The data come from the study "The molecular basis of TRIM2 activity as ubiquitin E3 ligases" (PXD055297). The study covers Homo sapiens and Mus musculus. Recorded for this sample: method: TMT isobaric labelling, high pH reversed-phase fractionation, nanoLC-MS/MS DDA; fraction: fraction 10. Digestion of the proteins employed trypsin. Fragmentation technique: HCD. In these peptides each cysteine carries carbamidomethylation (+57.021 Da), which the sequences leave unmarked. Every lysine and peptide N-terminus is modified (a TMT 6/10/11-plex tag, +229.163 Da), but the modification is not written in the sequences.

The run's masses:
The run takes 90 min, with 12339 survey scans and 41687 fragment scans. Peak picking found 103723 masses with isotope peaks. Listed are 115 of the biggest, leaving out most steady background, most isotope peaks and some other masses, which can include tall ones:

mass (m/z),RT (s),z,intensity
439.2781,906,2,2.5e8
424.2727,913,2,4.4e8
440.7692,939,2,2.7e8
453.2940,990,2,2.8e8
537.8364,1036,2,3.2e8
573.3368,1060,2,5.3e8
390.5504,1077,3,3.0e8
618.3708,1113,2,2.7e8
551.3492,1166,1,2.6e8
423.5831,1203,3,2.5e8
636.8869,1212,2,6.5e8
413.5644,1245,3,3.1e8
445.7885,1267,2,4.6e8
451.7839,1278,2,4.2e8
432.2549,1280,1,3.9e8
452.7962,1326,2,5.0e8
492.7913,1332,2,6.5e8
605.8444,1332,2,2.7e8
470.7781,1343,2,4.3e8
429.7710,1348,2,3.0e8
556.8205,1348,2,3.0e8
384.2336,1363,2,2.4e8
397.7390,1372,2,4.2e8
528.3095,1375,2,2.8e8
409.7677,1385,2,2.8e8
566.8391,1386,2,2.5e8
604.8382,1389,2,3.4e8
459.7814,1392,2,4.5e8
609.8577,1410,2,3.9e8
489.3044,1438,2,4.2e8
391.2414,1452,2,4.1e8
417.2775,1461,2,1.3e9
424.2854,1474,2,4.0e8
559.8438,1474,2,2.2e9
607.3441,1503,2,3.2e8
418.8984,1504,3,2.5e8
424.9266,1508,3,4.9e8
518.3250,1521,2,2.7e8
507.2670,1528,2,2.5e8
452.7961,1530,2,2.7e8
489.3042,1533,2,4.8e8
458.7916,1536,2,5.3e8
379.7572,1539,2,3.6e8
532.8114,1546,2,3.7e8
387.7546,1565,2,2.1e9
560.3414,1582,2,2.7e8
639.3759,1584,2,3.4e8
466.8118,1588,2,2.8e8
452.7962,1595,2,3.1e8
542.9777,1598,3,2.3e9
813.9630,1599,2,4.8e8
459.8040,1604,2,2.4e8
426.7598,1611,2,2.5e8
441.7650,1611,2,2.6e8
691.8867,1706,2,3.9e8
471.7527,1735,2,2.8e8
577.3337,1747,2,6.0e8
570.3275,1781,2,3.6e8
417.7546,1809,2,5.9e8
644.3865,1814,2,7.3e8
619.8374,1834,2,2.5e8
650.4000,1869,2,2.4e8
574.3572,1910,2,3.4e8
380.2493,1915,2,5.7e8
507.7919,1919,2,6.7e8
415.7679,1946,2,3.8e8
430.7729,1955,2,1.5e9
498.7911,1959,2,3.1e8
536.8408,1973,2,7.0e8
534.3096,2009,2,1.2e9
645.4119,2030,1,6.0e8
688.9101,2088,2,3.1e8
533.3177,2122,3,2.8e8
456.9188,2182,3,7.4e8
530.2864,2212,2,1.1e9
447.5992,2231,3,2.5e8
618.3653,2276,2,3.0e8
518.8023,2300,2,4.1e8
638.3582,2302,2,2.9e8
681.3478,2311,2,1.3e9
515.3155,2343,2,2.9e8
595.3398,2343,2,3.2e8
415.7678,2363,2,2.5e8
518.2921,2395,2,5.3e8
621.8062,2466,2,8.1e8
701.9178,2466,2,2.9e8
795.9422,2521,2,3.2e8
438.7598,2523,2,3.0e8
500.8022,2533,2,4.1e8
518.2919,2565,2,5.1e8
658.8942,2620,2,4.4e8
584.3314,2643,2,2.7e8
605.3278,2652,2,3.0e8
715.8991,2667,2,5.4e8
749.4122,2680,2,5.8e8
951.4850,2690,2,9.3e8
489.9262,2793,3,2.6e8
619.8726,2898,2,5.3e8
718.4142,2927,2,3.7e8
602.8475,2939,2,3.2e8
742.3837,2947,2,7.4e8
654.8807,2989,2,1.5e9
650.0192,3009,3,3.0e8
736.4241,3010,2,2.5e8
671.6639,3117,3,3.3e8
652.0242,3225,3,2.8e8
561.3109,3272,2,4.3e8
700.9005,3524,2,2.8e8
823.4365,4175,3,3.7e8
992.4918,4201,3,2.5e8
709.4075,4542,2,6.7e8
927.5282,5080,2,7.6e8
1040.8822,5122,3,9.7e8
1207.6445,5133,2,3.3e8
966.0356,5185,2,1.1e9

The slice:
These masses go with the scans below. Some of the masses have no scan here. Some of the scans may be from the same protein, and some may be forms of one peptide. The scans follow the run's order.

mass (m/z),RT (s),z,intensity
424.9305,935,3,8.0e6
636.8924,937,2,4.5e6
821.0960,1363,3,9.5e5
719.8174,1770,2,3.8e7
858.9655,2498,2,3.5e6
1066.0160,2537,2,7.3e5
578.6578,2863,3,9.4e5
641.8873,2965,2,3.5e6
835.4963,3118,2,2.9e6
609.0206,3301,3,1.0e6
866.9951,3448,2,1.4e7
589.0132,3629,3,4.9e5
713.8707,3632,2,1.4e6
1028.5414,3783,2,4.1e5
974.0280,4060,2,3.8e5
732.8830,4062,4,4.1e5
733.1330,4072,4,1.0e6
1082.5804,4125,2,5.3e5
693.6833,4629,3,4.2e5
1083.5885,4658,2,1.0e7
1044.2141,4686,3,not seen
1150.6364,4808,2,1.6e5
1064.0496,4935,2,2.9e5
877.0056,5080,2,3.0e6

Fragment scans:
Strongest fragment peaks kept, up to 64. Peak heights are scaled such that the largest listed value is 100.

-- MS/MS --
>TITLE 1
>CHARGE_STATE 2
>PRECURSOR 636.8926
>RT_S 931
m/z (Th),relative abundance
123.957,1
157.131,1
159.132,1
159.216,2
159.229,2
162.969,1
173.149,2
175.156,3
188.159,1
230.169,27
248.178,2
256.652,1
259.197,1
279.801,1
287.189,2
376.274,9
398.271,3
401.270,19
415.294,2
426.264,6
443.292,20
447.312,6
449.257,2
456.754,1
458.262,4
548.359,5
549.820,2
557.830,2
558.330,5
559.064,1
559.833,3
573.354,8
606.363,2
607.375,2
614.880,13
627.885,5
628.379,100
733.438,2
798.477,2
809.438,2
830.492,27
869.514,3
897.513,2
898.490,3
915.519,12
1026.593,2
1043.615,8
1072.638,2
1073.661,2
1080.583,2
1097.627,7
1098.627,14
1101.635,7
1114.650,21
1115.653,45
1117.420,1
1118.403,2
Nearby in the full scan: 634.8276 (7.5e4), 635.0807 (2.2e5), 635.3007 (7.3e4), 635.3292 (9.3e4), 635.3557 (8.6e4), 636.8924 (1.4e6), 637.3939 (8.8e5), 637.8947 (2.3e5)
Shortlist:
1. GRPGQTAK | 98%
Protein: Unconventional myosin-Va (Myo5a, Q99104)
Peak annotations: cleaved tag = 230.169 | a1 = 259.197 | b1 = 287.189 | y1 = 376.274 | a2 = 415.294 | b2-NH3 = 426.264 | b2 = 443.292 | y2 = 447.312 | b7++ = 449.257 | y3 = 548.359 | prec-H2O++ = 627.885 | prec-NH3++ = 628.379 | y5 = 733.438 | b6-NH3 = 809.438 | y6 = 830.492 | a7 = 869.514 | b7 = 897.513

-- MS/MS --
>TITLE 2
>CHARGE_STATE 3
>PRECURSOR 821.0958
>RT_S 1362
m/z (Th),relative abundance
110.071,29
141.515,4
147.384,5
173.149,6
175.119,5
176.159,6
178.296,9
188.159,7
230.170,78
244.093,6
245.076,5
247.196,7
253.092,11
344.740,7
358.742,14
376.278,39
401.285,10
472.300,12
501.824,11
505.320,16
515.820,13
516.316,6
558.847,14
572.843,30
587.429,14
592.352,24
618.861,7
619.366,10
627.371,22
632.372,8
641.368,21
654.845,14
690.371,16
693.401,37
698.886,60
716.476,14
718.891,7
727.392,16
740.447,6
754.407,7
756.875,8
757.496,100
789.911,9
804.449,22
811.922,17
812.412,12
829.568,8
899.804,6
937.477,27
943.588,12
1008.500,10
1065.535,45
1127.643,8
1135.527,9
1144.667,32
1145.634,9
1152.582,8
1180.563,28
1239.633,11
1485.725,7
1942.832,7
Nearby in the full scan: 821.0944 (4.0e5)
Shortlist:
1. KELNSNHDGADETSEK | 99%
Protein: Isoform 2 of Protein SET (Set, Q9EQU5-2) (or a close relative)
Peak annotations: imm H = 110.071 | cleaved tag = 230.170 | internal-DGA = 244.093 | internal-DE = 245.076 | internal-HD = 253.092 | b2++ = 358.742 | y1 = 376.278 | b4++ = 472.300 | y2 = 505.320 | b5++ = 515.820 | b6++ = 572.843 | b1 = 587.429 | y3 = 592.352 | b7-H2O++ = 632.372 | b7++ = 641.368 | b8-NH3++ = 690.371 | y4 = 693.401 | b8++ = 698.886 | b2 = 716.476 | b9-NH3++ = 718.891 | b9++ = 727.392 | b10-NH3++ = 754.407 | b11-NH3++ = 811.922 | b3 = 829.568 | y6 = 937.477 | b4 = 943.588 | y7 = 1008.500 | y8 = 1065.535 | b6-NH3 = 1127.643 | b6 = 1144.667 | y9 = 1180.563

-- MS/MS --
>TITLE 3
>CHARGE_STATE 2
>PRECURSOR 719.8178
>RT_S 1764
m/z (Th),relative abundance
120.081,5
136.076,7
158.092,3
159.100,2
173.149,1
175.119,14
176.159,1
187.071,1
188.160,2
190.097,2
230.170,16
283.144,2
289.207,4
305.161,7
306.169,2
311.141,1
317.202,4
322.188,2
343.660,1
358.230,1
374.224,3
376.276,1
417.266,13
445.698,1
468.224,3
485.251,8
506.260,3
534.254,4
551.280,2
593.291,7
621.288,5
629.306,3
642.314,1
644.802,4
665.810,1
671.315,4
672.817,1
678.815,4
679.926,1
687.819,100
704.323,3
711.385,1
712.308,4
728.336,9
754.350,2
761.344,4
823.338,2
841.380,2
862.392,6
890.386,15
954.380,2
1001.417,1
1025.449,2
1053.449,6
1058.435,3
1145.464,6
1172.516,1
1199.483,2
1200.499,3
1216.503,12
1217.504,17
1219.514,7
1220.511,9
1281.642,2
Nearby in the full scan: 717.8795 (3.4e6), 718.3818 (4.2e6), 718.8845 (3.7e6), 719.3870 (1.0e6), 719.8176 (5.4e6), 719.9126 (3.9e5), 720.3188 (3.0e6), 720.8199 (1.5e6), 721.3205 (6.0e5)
Shortlist:
1. SGCSM[+15.9949]GEYFR | 99%
Protein: ATP synthase F(1) complex subunit alpha, mitochondrial (Atp5f1a, Q03265)
Peak annotations: imm F = 120.081 | imm Y = 136.076 | y1-NH3 = 158.092 | y1 = 175.119 | cleaved tag = 230.170 | a1 = 289.207 | y2-NH3 = 305.161 | b1 = 317.202 | y2 = 322.188 | b2 = 374.224 | y3-NH3 = 468.224 | y3 = 485.251 | a3 = 506.260 | b3 = 534.254 | a4 = 593.291 | b4 = 621.288 | y5 = 671.315 | prec-CH4SO++ = 687.819 | b5-CH4SO = 704.323 | y6-CH4SO = 754.350 | b6-CH4SO = 761.344 | y7-CH4SO = 841.380 | b7-CH4SO = 890.386 | b7 = 954.380 | y8-CH4SO = 1001.417 | b8-CH4SO = 1053.449 | y9-CH4SO = 1058.435

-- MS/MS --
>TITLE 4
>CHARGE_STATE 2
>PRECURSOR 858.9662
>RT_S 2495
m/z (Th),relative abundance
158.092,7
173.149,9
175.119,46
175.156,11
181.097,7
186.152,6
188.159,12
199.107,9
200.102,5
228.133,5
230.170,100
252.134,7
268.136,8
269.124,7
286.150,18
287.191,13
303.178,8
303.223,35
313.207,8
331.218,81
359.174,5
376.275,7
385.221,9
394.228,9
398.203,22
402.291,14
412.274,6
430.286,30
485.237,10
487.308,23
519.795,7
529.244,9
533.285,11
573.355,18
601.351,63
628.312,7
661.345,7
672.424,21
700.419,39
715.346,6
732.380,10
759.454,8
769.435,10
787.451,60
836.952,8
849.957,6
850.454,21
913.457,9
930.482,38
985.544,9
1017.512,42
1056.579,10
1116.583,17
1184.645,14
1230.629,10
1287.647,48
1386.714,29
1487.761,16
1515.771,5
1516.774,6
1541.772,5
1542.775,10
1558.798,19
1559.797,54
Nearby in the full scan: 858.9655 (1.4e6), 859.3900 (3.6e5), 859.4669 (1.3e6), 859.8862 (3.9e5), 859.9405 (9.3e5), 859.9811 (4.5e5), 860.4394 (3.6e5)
Shortlist:
1. TVGNVSPTAQMVQR | 99%
Protein: RNA-binding protein 7 (Rbm7, Q9CQT2)
Peak annotations: y1-NH3 = 158.092 | y1 = 175.119 | internal-PT-H2O = 181.097 | internal-PT = 199.107 | internal-AQ = 200.102 | internal-VQ = 228.133 | cleaved tag = 230.170 | y2-NH3 = 286.150 | y2 = 303.178 | a1 = 303.223 | b1 = 331.218 | internal-QMV = 359.174 | y3-NH3 = 385.221 | internal-NVSP = 398.203 | a2 = 402.291 | b2-H2O = 412.274 | b2 = 430.286 | b3 = 487.308 | internal-PTAQM = 529.244 | y4 = 533.285 | a4 = 573.355 | b4 = 601.351 | internal-PTAQMV = 628.312 | y5 = 661.345 | a5 = 672.424 | b5 = 700.419 | y6 = 732.380 | a6 = 759.454 | b6-H2O = 769.435 | b6 = 787.451 | prec-H2O++ = 849.957 | prec-NH3++ = 850.454 | y8-NH3 = 913.457 | y8 = 930.482 | b8 = 985.544 | y9 = 1017.512 | b9 = 1056.579 | y10 = 1116.583 | b10 = 1184.645 | y11 = 1230.629 | y12 = 1287.647 | y13 = 1386.714

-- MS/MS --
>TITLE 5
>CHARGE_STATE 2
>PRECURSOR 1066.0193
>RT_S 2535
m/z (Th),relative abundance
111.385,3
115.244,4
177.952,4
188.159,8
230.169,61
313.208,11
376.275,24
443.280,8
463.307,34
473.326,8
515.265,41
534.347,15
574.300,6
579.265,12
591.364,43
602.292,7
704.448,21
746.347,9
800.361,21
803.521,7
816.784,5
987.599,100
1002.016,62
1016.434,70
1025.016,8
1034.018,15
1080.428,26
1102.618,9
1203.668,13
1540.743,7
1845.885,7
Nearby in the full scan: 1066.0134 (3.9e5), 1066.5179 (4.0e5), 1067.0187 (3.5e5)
Shortlist:
1. M[+15.9949]SDSM[+15.9949]DTDPSVLGASK | 99%
Protein: Ras-related protein Rab-3B (Rab3b, Q9CZT8)
Peak annotations: cleaved tag = 230.169 | y1 = 376.275 | y2 = 463.307 | b3-CH4SO = 515.265 | y3 = 534.347 | b3 = 579.265 | y4 = 591.364 | b4-CH4SO = 602.292 | y5 = 704.448 | y6 = 803.521 | y8 = 987.599 | prec-CH4SO++ = 1034.018 | b8-CH4SO = 1080.428 | y9 = 1102.618 | y10 = 1203.668

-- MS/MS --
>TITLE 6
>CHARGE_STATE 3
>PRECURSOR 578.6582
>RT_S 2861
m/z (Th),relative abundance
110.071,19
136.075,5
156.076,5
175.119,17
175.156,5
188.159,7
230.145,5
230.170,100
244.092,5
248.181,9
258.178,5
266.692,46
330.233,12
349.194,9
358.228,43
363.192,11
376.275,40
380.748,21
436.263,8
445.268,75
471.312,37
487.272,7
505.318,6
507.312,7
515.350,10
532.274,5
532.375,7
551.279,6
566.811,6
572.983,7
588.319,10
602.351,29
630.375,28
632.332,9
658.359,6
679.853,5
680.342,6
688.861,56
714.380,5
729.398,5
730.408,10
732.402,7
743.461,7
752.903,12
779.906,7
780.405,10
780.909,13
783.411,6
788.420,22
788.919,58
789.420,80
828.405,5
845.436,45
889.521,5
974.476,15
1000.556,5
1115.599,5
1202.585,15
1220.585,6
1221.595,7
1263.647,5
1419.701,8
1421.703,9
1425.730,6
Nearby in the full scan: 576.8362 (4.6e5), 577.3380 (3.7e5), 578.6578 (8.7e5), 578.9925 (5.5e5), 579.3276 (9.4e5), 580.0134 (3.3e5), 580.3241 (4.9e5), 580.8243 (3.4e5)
Shortlist:
1. QLMQDELDRK | 99%
Protein: Unconventional myosin-Va (Myo5a, Q99104)
Peak annotations: cleaved tag = 230.170 | internal-QD = 244.092 | y2-NH3++ = 258.178 | y2++ = 266.692 | a1 = 330.233 | b1 = 358.228 | y1 = 376.275 | y4++ = 380.748 | y5-H2O++ = 436.263 | y5++ = 445.268 | b2 = 471.312 | y2-NH3 = 515.350 | y2 = 532.375 | y7++ = 566.811 | prec-NH3+++ = 572.983 | b3 = 602.351 | y3-NH3 = 630.375 | y8++ = 632.332 | b9++ = 679.853 | y9++ = 688.861 | b4 = 730.408 | y4-NH3 = 743.461 | b5-NH3 = 828.405 | b5 = 845.436 | y5 = 889.521 | b6 = 974.476 | y7-NH3 = 1115.599 | b8 = 1202.585 | y8 = 1263.647

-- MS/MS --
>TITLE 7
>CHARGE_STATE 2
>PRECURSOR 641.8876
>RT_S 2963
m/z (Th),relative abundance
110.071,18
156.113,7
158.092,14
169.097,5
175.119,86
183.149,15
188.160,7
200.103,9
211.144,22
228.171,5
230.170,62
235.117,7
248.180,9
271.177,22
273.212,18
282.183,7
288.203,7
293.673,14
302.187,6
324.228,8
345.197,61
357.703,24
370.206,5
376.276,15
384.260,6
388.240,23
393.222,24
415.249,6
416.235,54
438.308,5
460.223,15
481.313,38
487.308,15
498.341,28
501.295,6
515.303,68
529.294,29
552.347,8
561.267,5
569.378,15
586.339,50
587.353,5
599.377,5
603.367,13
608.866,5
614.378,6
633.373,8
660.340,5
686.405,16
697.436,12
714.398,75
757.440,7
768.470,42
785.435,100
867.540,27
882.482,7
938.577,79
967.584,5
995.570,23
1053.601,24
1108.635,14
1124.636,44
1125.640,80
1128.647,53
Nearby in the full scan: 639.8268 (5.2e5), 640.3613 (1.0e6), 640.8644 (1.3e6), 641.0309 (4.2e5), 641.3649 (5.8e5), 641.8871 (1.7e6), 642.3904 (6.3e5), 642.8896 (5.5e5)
Shortlist:
1. DAVAQAPLLR | 99%
Protein: PHD and RING finger domain-containing protein 1 (Phrf1, A6H619)
Peak annotations: y1-NH3 = 158.092 | internal-AP = 169.097 | y1 = 175.119 | internal-PL-CO = 183.149 | internal-AQ = 200.103 | internal-PL = 211.144 | cleaved tag = 230.170 | y2-NH3 = 271.177 | internal-APL = 282.183 | y2 = 288.203 | internal-PLL = 324.228 | b1 = 345.197 | internal-AVAQ = 370.206 | y3-NH3 = 384.260 | a2 = 388.240 | b2 = 416.235 | y4-NH3 = 481.313 | a3 = 487.308 | y4 = 498.341 | b3 = 515.303 | y5-NH3 = 552.347 | y5 = 569.378 | b4 = 586.339 | prec-NH3++ = 633.373 | a5 = 686.405 | y6 = 697.436 | b5 = 714.398 | a6 = 757.440 | y7 = 768.470 | b6 = 785.435 | y8 = 867.540 | b7 = 882.482 | y9 = 938.577 | b8 = 995.570

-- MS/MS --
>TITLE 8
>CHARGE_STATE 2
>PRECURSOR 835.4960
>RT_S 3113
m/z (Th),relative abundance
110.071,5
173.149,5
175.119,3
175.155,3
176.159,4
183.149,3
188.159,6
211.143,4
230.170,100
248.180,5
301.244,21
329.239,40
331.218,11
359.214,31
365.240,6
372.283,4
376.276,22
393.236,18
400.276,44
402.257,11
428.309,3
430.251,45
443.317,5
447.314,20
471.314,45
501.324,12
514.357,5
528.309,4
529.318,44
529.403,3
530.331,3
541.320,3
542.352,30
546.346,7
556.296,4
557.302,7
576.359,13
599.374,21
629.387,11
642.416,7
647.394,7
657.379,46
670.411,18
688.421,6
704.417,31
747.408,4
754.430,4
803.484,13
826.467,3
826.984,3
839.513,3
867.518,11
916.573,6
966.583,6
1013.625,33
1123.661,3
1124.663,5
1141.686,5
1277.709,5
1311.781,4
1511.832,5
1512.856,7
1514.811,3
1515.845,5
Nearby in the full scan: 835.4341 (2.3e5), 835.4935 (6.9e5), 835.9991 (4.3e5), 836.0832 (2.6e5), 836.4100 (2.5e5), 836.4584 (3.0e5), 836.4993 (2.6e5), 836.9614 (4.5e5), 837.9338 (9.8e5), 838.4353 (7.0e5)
Shortlist:
1. EAVQPLVGAEAK | 99%
Protein: Solute carrier family 38 member 10 (Slc38a10, Q5I012)
Peak annotations: internal-PL-CO = 183.149 | internal-PL = 211.143 | cleaved tag = 230.170 | a1 = 331.218 | b1 = 359.214 | y1 = 376.276 | y6-H2O++ = 393.236 | a2 = 402.257 | b2 = 430.251 | y2 = 447.314 | a3 = 501.324 | b3 = 529.318 | y3 = 576.359 | y4-H2O = 629.387 | y4 = 647.394 | b4 = 657.379 | y5 = 704.417 | b5 = 754.430 | y6 = 803.484 | prec-NH3++ = 826.984 | b6 = 867.518 | y7 = 916.573 | b7 = 966.583 | y8 = 1013.625 | y9-H2O = 1123.661 | y9-NH3 = 1124.663 | y9 = 1141.686 | b11-NH3 = 1277.709 | y11 = 1311.781

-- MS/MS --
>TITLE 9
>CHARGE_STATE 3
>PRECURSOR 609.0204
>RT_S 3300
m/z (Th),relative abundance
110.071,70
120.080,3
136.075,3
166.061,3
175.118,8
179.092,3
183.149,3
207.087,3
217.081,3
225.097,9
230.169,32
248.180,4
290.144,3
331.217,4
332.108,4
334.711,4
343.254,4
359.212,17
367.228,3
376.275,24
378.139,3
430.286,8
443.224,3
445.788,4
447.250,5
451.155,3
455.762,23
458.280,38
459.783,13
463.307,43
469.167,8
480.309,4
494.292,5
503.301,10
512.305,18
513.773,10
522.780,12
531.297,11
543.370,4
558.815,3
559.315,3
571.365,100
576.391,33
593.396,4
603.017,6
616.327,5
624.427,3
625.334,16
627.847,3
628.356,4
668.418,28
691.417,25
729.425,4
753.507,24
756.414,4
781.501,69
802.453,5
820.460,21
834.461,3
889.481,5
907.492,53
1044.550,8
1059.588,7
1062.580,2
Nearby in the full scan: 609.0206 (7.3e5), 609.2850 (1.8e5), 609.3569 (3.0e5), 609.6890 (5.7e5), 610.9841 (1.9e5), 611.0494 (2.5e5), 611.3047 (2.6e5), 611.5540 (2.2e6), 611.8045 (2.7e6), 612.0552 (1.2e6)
Shortlist:
1. EVLPIHSEDISK | 99%
Protein: PHD and RING finger domain-containing protein 1 (Phrf1, A6H619)
Peak annotations: imm H = 110.071 | internal-HS-H2O = 207.087 | internal-SE = 217.081 | internal-HS = 225.097 | cleaved tag = 230.169 | a1 = 331.217 | internal-SED = 332.108 | b1 = 359.212 | y1 = 376.275 | a2 = 430.286 | b2 = 458.280 | b6++ = 459.783 | y2 = 463.307 | internal-HSED = 469.167 | b7-H2O++ = 494.292 | b7++ = 503.301 | y7-H2O++ = 513.773 | y7++ = 522.780 | a3 = 543.370 | b8-H2O++ = 558.815 | b8-H2O++ 13C = 559.315 | b3 = 571.365 | y3 = 576.391 | prec-H2O+++ = 603.017 | b9-H2O++ = 616.327 | b9++ = 625.334 | y9++ = 627.847 | b4 = 668.418 | y4 = 691.417 | a5 = 753.507 | b5 = 781.501 | y5-H2O = 802.453 | y5 = 820.460 | y6-H2O = 889.481 | y6 = 907.492 | y7 = 1044.550

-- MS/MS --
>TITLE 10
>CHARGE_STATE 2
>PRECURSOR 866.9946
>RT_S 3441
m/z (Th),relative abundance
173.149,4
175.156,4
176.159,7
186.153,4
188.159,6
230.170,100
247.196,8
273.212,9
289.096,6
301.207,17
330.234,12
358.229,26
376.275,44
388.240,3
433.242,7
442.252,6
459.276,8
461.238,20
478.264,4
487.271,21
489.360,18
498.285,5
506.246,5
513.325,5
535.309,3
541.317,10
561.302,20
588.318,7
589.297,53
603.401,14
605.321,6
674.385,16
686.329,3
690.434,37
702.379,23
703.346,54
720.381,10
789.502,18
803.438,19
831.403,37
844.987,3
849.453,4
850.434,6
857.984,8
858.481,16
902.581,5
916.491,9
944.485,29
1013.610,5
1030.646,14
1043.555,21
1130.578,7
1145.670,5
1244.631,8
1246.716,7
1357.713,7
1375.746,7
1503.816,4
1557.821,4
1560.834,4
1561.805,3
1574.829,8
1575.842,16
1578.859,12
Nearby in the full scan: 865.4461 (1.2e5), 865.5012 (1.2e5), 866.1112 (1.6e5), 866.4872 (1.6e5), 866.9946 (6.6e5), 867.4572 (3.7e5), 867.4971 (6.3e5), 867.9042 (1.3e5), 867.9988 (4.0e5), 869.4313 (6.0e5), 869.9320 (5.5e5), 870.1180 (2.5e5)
Shortlist:
1. QETDQLVSNLK | 99%
Protein: Unconventional myosin-Va (Myo5a, Q99104)
Peak annotations: cleaved tag = 230.170 | a1 = 330.234 | b1 = 358.229 | y1 = 376.275 | a2 = 459.276 | b2 = 487.271 | y2 = 489.360 | b3 = 588.318 | y3 = 603.401 | y4 = 690.434 | b4 = 703.346 | y5 = 789.502 | b5 = 831.403 | prec-H2O++ = 857.984 | prec-NH3++ = 858.481 | y6 = 902.581 | a6 = 916.491 | b6 = 944.485 | y7-NH3 = 1013.610 | y7 = 1030.646 | b7 = 1043.555 | b8 = 1130.578 | y8 = 1145.670 | b9 = 1244.631 | y9 = 1246.716 | b10 = 1357.713

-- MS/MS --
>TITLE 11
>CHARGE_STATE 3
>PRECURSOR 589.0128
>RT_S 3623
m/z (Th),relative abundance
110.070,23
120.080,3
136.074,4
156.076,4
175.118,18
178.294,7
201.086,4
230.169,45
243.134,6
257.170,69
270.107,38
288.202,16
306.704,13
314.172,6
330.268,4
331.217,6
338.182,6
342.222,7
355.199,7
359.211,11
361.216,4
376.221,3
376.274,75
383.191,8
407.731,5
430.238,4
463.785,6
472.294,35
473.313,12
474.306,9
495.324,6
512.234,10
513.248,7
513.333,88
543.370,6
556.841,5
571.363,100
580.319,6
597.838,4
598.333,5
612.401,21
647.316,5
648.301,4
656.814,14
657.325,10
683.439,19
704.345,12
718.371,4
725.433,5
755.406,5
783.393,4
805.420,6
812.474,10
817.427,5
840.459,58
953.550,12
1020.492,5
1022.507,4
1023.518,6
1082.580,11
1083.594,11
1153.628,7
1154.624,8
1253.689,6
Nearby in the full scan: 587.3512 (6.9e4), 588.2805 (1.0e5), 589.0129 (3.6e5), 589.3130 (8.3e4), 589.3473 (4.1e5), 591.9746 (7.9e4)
Shortlist:
1. ELVPGDLEAVHK | 99%
Protein: Solute carrier family 38 member 10 (Slc38a10, Q5I012)
Peak annotations: imm H = 110.070 | internal-EA = 201.086 | cleaved tag = 230.169 | internal-LE = 243.134 | y2++ = 257.170 | internal-PGD = 270.107 | y3++ = 306.704 | internal-LEA = 314.172 | a1 = 331.217 | y4++ = 342.222 | b1 = 359.211 | y1 = 376.274 | internal-PGDL = 383.191 | b2 = 472.294 | y2-H2O = 495.324 | internal-PGDLE = 512.234 | y2 = 513.333 | a3 = 543.370 | b3 = 571.363 | y9++ = 597.838 | y3 = 612.401 | y4 = 683.439 | b5 = 725.433 | y5 = 812.474 | b6 = 840.459 | b7 = 953.550 | b8 = 1082.580 | b9 = 1153.628 | b9 13C = 1154.624

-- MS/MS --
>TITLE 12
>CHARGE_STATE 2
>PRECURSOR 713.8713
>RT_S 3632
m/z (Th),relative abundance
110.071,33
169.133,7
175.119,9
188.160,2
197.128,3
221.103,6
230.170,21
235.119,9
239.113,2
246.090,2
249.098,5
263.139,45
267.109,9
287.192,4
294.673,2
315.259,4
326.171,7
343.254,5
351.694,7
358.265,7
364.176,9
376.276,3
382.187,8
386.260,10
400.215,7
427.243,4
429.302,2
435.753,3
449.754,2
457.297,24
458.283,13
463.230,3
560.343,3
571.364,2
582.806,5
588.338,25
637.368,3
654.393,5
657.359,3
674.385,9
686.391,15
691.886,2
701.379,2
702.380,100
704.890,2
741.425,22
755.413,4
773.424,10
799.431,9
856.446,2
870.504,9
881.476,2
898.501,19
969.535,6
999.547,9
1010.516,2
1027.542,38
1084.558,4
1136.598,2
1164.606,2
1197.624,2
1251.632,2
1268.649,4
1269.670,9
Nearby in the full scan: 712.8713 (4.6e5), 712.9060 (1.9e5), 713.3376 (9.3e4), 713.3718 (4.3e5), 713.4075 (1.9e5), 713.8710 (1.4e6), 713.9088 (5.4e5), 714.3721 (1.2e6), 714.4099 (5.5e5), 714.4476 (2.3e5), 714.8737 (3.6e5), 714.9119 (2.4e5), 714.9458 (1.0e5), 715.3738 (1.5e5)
Shortlist:
1. GVAMNPVEHPF | 99%
Protein: Large ribosomal subunit protein uL2 (Rpl8, P62918)
Peak annotations: imm H = 110.071 | internal-PV-CO = 169.133 | internal-PV = 197.128 | cleaved tag = 230.170 | internal-HP = 235.119 | internal-EH-CO = 239.113 | internal-MN = 246.090 | internal-EH-H2O = 249.098 | y2 = 263.139 | internal-EH = 267.109 | b1 = 287.192 | internal-PVE = 326.171 | a2 = 358.265 | y3-H2O = 382.187 | b2 = 386.260 | a3 = 429.302 | b3 = 457.297 | internal-PVEH = 463.230 | a4 = 560.343 | b9++ = 582.806 | b4 = 588.338 | a5 = 674.385 | b5 = 702.380 | b6 = 799.431 | a7 = 870.504 | b7-NH3 = 881.476 | b7 = 898.501 | a8 = 999.547 | b8-NH3 = 1010.516 | b8 = 1027.542 | b9 = 1164.606

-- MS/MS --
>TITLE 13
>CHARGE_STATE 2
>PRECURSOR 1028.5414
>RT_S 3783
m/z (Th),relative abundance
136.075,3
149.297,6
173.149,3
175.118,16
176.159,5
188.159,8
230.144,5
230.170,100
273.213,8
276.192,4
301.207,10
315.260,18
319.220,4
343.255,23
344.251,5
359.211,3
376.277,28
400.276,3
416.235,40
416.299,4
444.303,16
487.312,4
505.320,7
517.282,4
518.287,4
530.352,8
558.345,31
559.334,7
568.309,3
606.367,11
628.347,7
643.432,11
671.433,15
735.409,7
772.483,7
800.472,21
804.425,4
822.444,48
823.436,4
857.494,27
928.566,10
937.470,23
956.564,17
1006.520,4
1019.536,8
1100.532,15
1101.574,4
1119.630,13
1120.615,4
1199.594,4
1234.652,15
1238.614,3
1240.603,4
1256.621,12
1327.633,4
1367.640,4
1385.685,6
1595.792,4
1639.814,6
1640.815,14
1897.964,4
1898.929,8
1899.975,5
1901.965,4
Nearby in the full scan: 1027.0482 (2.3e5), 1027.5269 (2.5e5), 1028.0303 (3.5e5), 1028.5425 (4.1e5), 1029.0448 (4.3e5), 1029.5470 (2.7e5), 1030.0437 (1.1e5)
Shortlist:
1. LTNLEGVYN[+0.9840]SETEK | 99%
Protein: Unconventional myosin-Va (Myo5a, Q99104)
Peak annotations: imm Y = 136.075 | cleaved tag = 230.170 | a1 = 315.260 | b1 = 343.255 | y1 = 376.277 | b2 = 444.303 | y2-H2O = 487.312 | y2 = 505.320 | a3 = 530.352 | b3 = 558.345 | y3 = 606.367 | a4 = 643.432 | b4 = 671.433 | y4 = 735.409 | a5 = 772.483 | b5 = 800.472 | y5-H2O = 804.425 | y5 = 822.444 | b6 = 857.494 | a7 = 928.566 | y6 = 937.470 | b7 = 956.564 | prec-H2O++ = 1019.536 | y7 = 1100.532 | b8 = 1119.630 | y8 = 1199.594 | b9 = 1234.652 | y9-H2O = 1238.614 | y9 = 1256.621

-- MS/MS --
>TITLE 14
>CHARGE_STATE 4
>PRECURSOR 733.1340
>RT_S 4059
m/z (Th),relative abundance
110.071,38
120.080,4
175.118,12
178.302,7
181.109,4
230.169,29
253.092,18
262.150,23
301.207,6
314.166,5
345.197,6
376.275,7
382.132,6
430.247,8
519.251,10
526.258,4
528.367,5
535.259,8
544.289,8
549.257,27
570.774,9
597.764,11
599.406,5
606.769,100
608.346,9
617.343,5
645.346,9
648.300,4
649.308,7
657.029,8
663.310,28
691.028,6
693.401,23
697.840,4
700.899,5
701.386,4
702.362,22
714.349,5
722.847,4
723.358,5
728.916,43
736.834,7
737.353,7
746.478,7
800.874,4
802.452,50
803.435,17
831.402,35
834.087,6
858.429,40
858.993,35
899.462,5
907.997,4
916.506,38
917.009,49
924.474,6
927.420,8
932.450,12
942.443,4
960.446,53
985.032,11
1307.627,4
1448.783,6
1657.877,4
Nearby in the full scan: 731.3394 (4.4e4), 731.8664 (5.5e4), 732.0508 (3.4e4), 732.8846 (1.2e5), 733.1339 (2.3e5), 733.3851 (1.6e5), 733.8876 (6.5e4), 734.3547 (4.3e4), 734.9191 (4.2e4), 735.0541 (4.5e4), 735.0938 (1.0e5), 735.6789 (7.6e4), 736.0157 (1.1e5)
Shortlist:
1. AEGGTGEEHDLFAGLKPLEQESR selected as M+1 | 99%
Protein: Zinc finger SWIM domain-containing protein 8 (Zswim8, Q3UHH1)
Peak annotations: imm H = 110.071 | imm F = 120.080 | y1 = 175.118 | cleaved tag = 230.169 | internal-HD = 253.092 | y2 = 262.150 | b1 = 301.207 | internal-EHD = 382.132 | b2 = 430.247 | y4 = 519.251 | internal-GLK = 528.367 | b4 = 544.289 | b9++ = 549.257 | b10-H2O++ = 597.764 | internal-AGLK = 599.406 | b10++ = 606.769 | y8++ = 608.346 | a5 = 617.343 | b5 = 645.346 | y5 = 648.300 | y5 13C = 649.308 | y15+++ = 657.029 | b11++ = 663.310 | b16+++ = 691.028 | y10++ = 693.401 | b6 = 702.362 | y11++ = 728.916 | b12++ = 736.834 | b14++ = 800.874 | y12++ = 802.452 | b7 = 831.402 | y7 = 858.429 | y13++ = 858.993 | y14-NH3++ = 907.997 | y14++ = 916.506 | y14++ 13C = 917.009 | a8 = 932.450 | b8-H2O = 942.443 | b8 = 960.446 | y15++ = 985.032

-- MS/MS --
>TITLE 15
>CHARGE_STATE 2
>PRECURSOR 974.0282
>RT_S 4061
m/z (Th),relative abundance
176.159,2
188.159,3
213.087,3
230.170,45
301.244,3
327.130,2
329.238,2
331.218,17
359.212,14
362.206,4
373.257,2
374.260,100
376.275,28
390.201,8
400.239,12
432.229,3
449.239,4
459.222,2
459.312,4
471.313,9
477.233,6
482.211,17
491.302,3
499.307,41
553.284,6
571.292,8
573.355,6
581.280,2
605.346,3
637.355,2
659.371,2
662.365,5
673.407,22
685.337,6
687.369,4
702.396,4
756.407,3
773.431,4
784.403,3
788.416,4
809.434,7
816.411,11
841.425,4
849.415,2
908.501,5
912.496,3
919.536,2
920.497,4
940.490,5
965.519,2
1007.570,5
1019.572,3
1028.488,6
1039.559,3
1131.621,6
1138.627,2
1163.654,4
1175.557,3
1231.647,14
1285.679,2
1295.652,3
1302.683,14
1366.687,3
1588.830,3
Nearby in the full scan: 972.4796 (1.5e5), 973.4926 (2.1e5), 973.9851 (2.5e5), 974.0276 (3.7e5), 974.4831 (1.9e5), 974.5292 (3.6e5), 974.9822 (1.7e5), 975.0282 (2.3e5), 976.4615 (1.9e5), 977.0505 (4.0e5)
Shortlist:
1. EPDNVGVVVFGNDK | 99%
Protein: ATP synthase F(1) complex subunit alpha, mitochondrial (Atp5f1a, Q03265)
Peak annotations: cleaved tag = 230.170 | internal-PDN = 327.130 | a1 = 331.218 | b1 = 359.212 | y1 = 376.275 | y2 = 491.302 | b3-H2O = 553.284 | b3 = 571.292 | y3 = 605.346 | y4 = 662.365 | b4 = 685.337 | a5 = 756.407 | b5 = 784.403 | y5 = 809.434 | b6 = 841.425 | y6 = 908.501 | a7 = 912.496 | b7 = 940.490 | prec-NH3++ = 965.519 | y7 = 1007.570 | b8 = 1039.559 | b9 = 1138.627 | y9 = 1163.654

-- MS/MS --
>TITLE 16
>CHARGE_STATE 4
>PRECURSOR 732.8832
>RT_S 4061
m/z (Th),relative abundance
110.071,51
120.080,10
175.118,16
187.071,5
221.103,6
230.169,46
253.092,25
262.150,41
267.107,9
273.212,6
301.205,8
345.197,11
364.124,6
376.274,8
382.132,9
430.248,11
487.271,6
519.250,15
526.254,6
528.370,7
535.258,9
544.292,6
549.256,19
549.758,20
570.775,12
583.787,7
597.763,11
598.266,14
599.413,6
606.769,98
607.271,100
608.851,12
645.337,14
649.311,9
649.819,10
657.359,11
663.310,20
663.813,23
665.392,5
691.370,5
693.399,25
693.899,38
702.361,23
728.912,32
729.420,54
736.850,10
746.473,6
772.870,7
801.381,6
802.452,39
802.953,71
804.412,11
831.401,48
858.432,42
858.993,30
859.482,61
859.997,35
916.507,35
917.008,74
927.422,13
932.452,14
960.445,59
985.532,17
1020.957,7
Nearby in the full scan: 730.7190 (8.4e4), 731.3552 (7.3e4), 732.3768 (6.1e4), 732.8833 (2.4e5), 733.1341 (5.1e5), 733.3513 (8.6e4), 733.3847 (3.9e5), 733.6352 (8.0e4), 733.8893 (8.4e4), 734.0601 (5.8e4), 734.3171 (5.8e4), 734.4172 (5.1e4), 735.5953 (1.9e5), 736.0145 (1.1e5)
Shortlist:
1. AEGGTGEEHDLFAGLKPLEQESR | 99%
Protein: Zinc finger SWIM domain-containing protein 8 (Zswim8, Q3UHH1)
Peak annotations: imm H = 110.071 | imm F = 120.080 | y1 = 175.118 | internal-EG = 187.071 | cleaved tag = 230.169 | internal-HD = 253.092 | y2 = 262.150 | internal-EH = 267.107 | a1 = 273.212 | b1 = 301.205 | internal-EHD-H2O = 364.124 | internal-EHD = 382.132 | b2 = 430.248 | b3 = 487.271 | y4 = 519.250 | internal-GLK = 528.370 | b4 = 544.292 | b9++ = 549.256 | b9++ 13C = 549.758 | b10-H2O++ = 597.763 | b10-H2O++ 13C = 598.266 | b10++ = 606.769 | b10++ 13C = 607.271 | b5 = 645.337 | b11++ = 663.310 | b11++ 13C = 663.813 | y10++ = 693.399 | y10++ 13C = 693.899 | b6 = 702.361 | y11++ = 728.912 | y11++ 13C = 729.420 | b12++ = 736.850 | y12++ = 802.452 | y12++ 13C = 802.953 | b7 = 831.401 | y7 = 858.432 | y13++ = 858.993 | y14++ = 916.507 | y14++ 13C = 917.008 | a8 = 932.452 | b8 = 960.445

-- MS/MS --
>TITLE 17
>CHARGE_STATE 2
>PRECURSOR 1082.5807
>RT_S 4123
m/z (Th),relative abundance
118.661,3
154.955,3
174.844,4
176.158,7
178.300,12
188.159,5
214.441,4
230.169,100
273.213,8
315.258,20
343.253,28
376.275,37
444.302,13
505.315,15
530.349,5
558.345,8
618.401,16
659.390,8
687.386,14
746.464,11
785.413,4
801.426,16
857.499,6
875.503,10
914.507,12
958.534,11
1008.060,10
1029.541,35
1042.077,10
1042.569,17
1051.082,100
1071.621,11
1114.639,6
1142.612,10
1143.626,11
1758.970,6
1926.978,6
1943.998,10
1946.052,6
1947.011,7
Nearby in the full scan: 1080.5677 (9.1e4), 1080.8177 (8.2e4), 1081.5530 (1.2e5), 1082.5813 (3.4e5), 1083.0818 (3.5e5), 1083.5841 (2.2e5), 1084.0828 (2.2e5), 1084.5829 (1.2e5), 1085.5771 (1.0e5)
Shortlist:
1. LTNENLDLM[+15.9949]EQLEK | 99%
Protein: a variant or close relative of Unconventional myosin-Va (Myo5a, Q99104)
Peak annotations: cleaved tag = 230.169 | a1 = 315.258 | b1 = 343.253 | y1 = 376.275 | b2 = 444.302 | y2 = 505.315 | a3 = 530.349 | b3 = 558.345 | y3 = 618.401 | a4 = 659.390 | b4 = 687.386 | y4 = 746.464 | b5 = 801.426 | y5-H2O = 857.499 | y5 = 875.503 | b6 = 914.507 | y6-CH4SO = 958.534 | b7 = 1029.541 | y7-CH4SO = 1071.621 | b8 = 1142.612

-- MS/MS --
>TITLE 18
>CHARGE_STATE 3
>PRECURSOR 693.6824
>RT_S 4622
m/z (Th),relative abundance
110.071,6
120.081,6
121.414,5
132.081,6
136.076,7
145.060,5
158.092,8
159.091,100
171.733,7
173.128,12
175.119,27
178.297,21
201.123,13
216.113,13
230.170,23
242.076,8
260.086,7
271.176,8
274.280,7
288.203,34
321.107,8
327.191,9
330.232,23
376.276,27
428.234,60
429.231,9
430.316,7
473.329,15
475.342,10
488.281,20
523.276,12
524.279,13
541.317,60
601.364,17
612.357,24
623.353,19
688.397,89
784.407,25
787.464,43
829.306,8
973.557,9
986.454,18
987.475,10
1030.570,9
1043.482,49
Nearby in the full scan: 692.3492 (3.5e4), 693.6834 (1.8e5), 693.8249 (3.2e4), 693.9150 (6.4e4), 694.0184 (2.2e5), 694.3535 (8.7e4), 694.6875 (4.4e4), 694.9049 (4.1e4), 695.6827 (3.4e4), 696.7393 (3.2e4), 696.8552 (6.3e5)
Shortlist:
1. MDRAGDGDGWVSLAELR selected as M+2 | 99%
Protein: Reticulocalbin-3 (RCN3, Q96D15, Homo sapiens)
Peak annotations: y1-NH3 = 158.092 | imm W = 159.091 | y1 = 175.119 | cleaved tag = 230.170 | y2-NH3 = 271.176 | y2 = 288.203 | y4 = 488.281 | y5 = 601.364 | y6 = 688.397 | y7 = 787.464 | y8 = 973.557 | y9 = 1030.570

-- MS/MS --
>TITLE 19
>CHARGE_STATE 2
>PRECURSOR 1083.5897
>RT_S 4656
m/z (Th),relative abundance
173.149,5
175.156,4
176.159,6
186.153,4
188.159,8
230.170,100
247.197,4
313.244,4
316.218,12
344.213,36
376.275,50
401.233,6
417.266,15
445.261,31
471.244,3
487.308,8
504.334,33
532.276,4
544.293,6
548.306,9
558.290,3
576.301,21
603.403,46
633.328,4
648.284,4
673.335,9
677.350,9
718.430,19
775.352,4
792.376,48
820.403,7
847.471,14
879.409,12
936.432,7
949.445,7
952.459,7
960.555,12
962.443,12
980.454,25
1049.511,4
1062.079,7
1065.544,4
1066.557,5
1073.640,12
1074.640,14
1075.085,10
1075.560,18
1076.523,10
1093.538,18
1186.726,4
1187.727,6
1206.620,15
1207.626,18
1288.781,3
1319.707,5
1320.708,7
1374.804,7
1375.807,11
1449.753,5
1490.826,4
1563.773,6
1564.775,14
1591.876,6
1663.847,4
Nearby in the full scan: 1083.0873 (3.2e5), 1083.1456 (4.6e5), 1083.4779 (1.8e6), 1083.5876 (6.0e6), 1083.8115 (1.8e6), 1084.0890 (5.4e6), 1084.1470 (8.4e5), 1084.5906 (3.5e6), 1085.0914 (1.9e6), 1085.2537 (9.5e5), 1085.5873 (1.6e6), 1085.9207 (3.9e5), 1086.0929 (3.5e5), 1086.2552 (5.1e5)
Shortlist:
1. NTMTDSTILLEDVQK | 99%
Protein: Unconventional myosin-Va (Myo5a, Q99104)
Peak annotations: cleaved tag = 230.170 | a1 = 316.218 | b1 = 344.213 | y1 = 376.275 | a2 = 417.266 | b2 = 445.261 | internal-LLED = 471.244 | y2-NH3 = 487.308 | y2 = 504.334 | a3 = 548.306 | b3-H2O = 558.290 | b3 = 576.301 | y3 = 603.403 | b4 = 677.350 | y4 = 718.430 | b5-NH3 = 775.352 | b5 = 792.376 | y5 = 847.471 | b6 = 879.409 | a7 = 952.459 | y6 = 960.555 | b7-H2O = 962.443 | b7 = 980.454 | a8 = 1065.544 | a8 13C = 1066.557 | y7 = 1073.640 | y7 13C = 1074.640 | prec-NH3++ = 1075.085 | b8 = 1093.538 | y8 = 1186.726 | b9 = 1206.620 | b9 13C = 1207.626 | b10 = 1319.707 | b10 13C = 1320.708 | y10 = 1374.804 | y10 13C = 1375.807 | b12 = 1563.773

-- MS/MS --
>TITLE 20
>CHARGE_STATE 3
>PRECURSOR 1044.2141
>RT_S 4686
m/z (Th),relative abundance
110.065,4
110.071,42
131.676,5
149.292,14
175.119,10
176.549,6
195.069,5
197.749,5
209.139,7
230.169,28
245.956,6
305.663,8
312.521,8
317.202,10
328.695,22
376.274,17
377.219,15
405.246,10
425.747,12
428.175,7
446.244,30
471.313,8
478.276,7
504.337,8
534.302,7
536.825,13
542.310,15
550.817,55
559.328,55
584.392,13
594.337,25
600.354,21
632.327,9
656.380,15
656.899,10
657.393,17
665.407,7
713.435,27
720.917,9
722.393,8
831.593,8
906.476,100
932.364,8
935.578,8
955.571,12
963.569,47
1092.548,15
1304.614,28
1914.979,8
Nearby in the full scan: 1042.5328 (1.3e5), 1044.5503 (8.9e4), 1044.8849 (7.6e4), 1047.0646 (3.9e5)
Shortlist:
1. SELPPPIHVLQESGLPDADPSQPPGAPR | 99%
Protein: PHD and RING finger domain-containing protein 1 (Phrf1, A6H619)
Peak annotations: imm H = 110.071 | y1 = 175.119 | cleaved tag = 230.169 | b1 = 317.202 | internal-LPPP = 405.246 | internal-DPSQ = 428.175 | b2 = 446.244 | internal-HVLQ = 478.276 | internal-PPPIH = 542.310 | b8++ = 550.817 | b3 = 559.328 | y6 = 594.337 | b9++ = 600.354 | b4 = 656.380 | b10++ = 656.899 | b11++ = 720.917 | y7 = 722.393 | y9 = 906.476 | a7 = 935.578 | b7 = 963.569 | y11 = 1092.548 | y13 = 1304.614

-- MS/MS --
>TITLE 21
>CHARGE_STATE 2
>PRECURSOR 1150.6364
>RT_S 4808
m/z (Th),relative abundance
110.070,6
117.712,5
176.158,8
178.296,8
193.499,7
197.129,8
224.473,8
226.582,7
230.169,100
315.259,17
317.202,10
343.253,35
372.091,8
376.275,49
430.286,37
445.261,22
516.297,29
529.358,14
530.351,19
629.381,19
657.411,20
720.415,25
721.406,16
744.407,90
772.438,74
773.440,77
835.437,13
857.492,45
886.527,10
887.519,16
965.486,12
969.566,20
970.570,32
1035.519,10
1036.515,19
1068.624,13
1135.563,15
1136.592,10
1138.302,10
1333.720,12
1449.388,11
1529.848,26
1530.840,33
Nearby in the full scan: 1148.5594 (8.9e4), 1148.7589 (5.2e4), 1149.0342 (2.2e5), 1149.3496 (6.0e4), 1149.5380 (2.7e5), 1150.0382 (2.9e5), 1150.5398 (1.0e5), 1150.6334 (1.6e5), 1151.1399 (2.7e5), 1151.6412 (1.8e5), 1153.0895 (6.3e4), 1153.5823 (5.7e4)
Shortlist:
1. LSVQDPVVVVAEDSQEK | 99%
Protein: Solute carrier family 38 member 10 (Slc38a10, Q5I012)
Peak annotations: cleaved tag = 230.169 | a1 = 315.259 | b1 = 343.253 | y1 = 376.275 | b2 = 430.286 | b3 = 529.358 | b4 = 657.411 | y4 = 720.415 | b5 = 772.438 | y5 = 835.437 | y7 = 1035.519

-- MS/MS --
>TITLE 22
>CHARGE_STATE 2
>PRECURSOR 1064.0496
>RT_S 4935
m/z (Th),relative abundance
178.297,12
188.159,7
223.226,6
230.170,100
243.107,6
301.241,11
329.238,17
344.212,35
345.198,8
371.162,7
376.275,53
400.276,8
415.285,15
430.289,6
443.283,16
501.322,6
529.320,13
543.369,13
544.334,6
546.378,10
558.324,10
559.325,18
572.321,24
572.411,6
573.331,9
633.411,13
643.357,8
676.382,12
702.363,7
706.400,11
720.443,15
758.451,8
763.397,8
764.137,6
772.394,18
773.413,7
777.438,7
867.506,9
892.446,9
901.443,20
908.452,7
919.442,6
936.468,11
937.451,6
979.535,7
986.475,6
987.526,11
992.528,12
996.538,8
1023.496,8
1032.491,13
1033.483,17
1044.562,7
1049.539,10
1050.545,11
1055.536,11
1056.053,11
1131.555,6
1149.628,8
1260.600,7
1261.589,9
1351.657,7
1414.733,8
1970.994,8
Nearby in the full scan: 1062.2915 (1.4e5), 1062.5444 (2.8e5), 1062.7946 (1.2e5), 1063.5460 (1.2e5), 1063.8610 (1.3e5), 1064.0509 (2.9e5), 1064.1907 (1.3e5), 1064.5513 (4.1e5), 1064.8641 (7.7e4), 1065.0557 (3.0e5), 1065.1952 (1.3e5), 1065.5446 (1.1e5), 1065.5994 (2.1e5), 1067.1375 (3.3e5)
Shortlist:
1. NVQ[+0.9840]AEEMVEFSSGLK | 95%
Protein: ATP synthase F(1) complex subunit alpha, mitochondrial (Atp5f1a, Q03265)
Peak annotations: cleaved tag = 230.170 | b1 = 344.212 | y1 = 376.275 | a2 = 415.285 | b2 = 443.283 | a3 = 544.334 | y3 = 546.378 | b3 = 572.321 | y4 = 633.411 | b4 = 643.357 | y5 = 720.443 | b5 = 772.394 | y6 = 867.506 | y14++ = 892.446 | b6 = 901.443 | y7-NH3 = 979.535 | y7 = 996.538 | b7 = 1032.491 | prec-NH3++ = 1055.536 | b8 = 1131.555 | b9 = 1260.600

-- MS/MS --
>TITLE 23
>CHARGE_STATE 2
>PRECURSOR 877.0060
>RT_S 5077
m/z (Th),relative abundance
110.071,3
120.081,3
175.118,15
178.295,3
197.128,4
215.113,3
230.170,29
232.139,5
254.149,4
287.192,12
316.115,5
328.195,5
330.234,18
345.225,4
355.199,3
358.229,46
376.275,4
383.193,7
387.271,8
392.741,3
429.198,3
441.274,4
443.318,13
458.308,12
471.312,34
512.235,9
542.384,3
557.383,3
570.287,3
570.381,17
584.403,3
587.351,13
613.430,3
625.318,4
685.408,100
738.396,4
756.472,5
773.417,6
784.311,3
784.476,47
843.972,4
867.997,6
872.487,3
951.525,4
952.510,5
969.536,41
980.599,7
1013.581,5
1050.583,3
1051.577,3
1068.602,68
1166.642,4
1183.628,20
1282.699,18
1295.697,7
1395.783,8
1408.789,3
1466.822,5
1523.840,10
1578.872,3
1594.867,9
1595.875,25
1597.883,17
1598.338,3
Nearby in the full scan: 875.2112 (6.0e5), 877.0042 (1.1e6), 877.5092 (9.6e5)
Shortlist:
1. GAIVDVPVGEELLGR | 99%
Protein: ATP synthase F(1) complex subunit alpha, mitochondrial (Atp5f1a, Q03265)
Peak annotations: y1 = 175.118 | internal-VP = 197.128 | y2-NH3 = 215.113 | cleaved tag = 230.170 | y2 = 232.139 | internal-PVG = 254.149 | b1 = 287.192 | internal-GEE = 316.115 | y3-NH3 = 328.195 | a2 = 330.234 | y3 = 345.225 | b2 = 358.229 | internal-PVGE = 383.193 | internal-GEEL = 429.198 | a3 = 443.318 | y4 = 458.308 | b3 = 471.312 | internal-PVGEE = 512.235 | a4 = 542.384 | b4 = 570.381 | y5 = 587.351 | internal-PVGEEL = 625.318 | b5 = 685.408 | y7 = 773.417 | b6 = 784.476 | prec-H2O++ = 867.997 | y8 = 872.487 | y9-H2O = 951.525 | y9-NH3 = 952.510 | y9 = 969.536 | b8 = 980.599 | y10-NH3 = 1051.577 | y10 = 1068.602 | y11 = 1183.628 | y12 = 1282.699 | b11 = 1295.697 | y13 = 1395.783 | b12 = 1408.789 | y14 = 1466.822

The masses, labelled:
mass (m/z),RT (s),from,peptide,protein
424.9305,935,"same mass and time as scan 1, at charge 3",GRPGQTAK,Myo5a
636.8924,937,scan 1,GRPGQTAK,Myo5a
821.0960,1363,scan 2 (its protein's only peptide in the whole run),KELNSNHDGADETSEK,Set (or a close relative) (rests on one peptide)
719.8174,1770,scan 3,SGCSM[+15.9949]GEYFR,Atp5f1a
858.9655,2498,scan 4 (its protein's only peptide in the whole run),TVGNVSPTAQMVQR,Rbm7 (rests on one peptide)
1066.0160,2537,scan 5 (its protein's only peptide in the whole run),M[+15.9949]SDSM[+15.9949]DTDPSVLGASK,Rab3b (rests on one peptide)
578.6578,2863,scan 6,QLMQDELDRK,Myo5a
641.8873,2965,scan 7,DAVAQAPLLR,Phrf1
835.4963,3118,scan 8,EAVQPLVGAEAK,Slc38a10
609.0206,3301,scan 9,EVLPIHSEDISK,Phrf1
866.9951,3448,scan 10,QETDQLVSNLK,Myo5a
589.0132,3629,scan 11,ELVPGDLEAVHK,Slc38a10
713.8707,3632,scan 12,GVAMNPVEHPF,Rpl8
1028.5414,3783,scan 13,LTNLEGVYN[+0.9840]SETEK,Myo5a
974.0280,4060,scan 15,EPDNVGVVVFGNDK,Atp5f1a
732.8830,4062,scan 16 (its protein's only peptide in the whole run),AEGGTGEEHDLFAGLKPLEQESR,Zswim8 (rests on one peptide)
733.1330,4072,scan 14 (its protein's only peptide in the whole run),AEGGTGEEHDLFAGLKPLEQESR selected as M+1,Zswim8 (rests on one peptide)
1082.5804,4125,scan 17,LTNENLDLM[+15.9949]EQLEK,a variant or close relative of Myo5a
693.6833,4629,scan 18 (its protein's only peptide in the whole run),MDRAGDGDGWVSLAELR selected as M+2,RCN3 (rests on one peptide)
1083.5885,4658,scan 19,NTMTDSTILLEDVQK,Myo5a
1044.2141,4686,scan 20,SELPPPIHVLQESGLPDADPSQPPGAPR,Phrf1
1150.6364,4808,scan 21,LSVQDPVVVVAEDSQEK,Slc38a10
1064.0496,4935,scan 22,NVQ[+0.9840]AEEMVEFSSGLK,Atp5f1a
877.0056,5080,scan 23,GAIVDVPVGEELLGR,Atp5f1a

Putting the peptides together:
- Scans 1, 6, 10, 13, 17 and 19: 6 peptides of Unconventional myosin-Va (Myo5a, Q99104) or of its close relatives.
- Scans 3, 15, 22 and 23: 4 peptides of ATP synthase F(1) complex subunit alpha, mitochondrial (Atp5f1a, Q03265). These scans cover residues 89-103, 110-123, 135-149 and 292-301 of its 553 residues.
- Scans 7, 9 and 20: 3 peptides of PHD and RING finger domain-containing protein 1 (Phrf1, A6H619). These scans cover residues 1330-1341, 1394-1403 and 1461-1488 of its 1682 residues.
- Scans 8, 11 and 21: 3 peptides of Solute carrier family 38 member 10 (Slc38a10, Q5I012). These scans cover residues 428-444, 846-857 and 907-918 of its 1090 residues.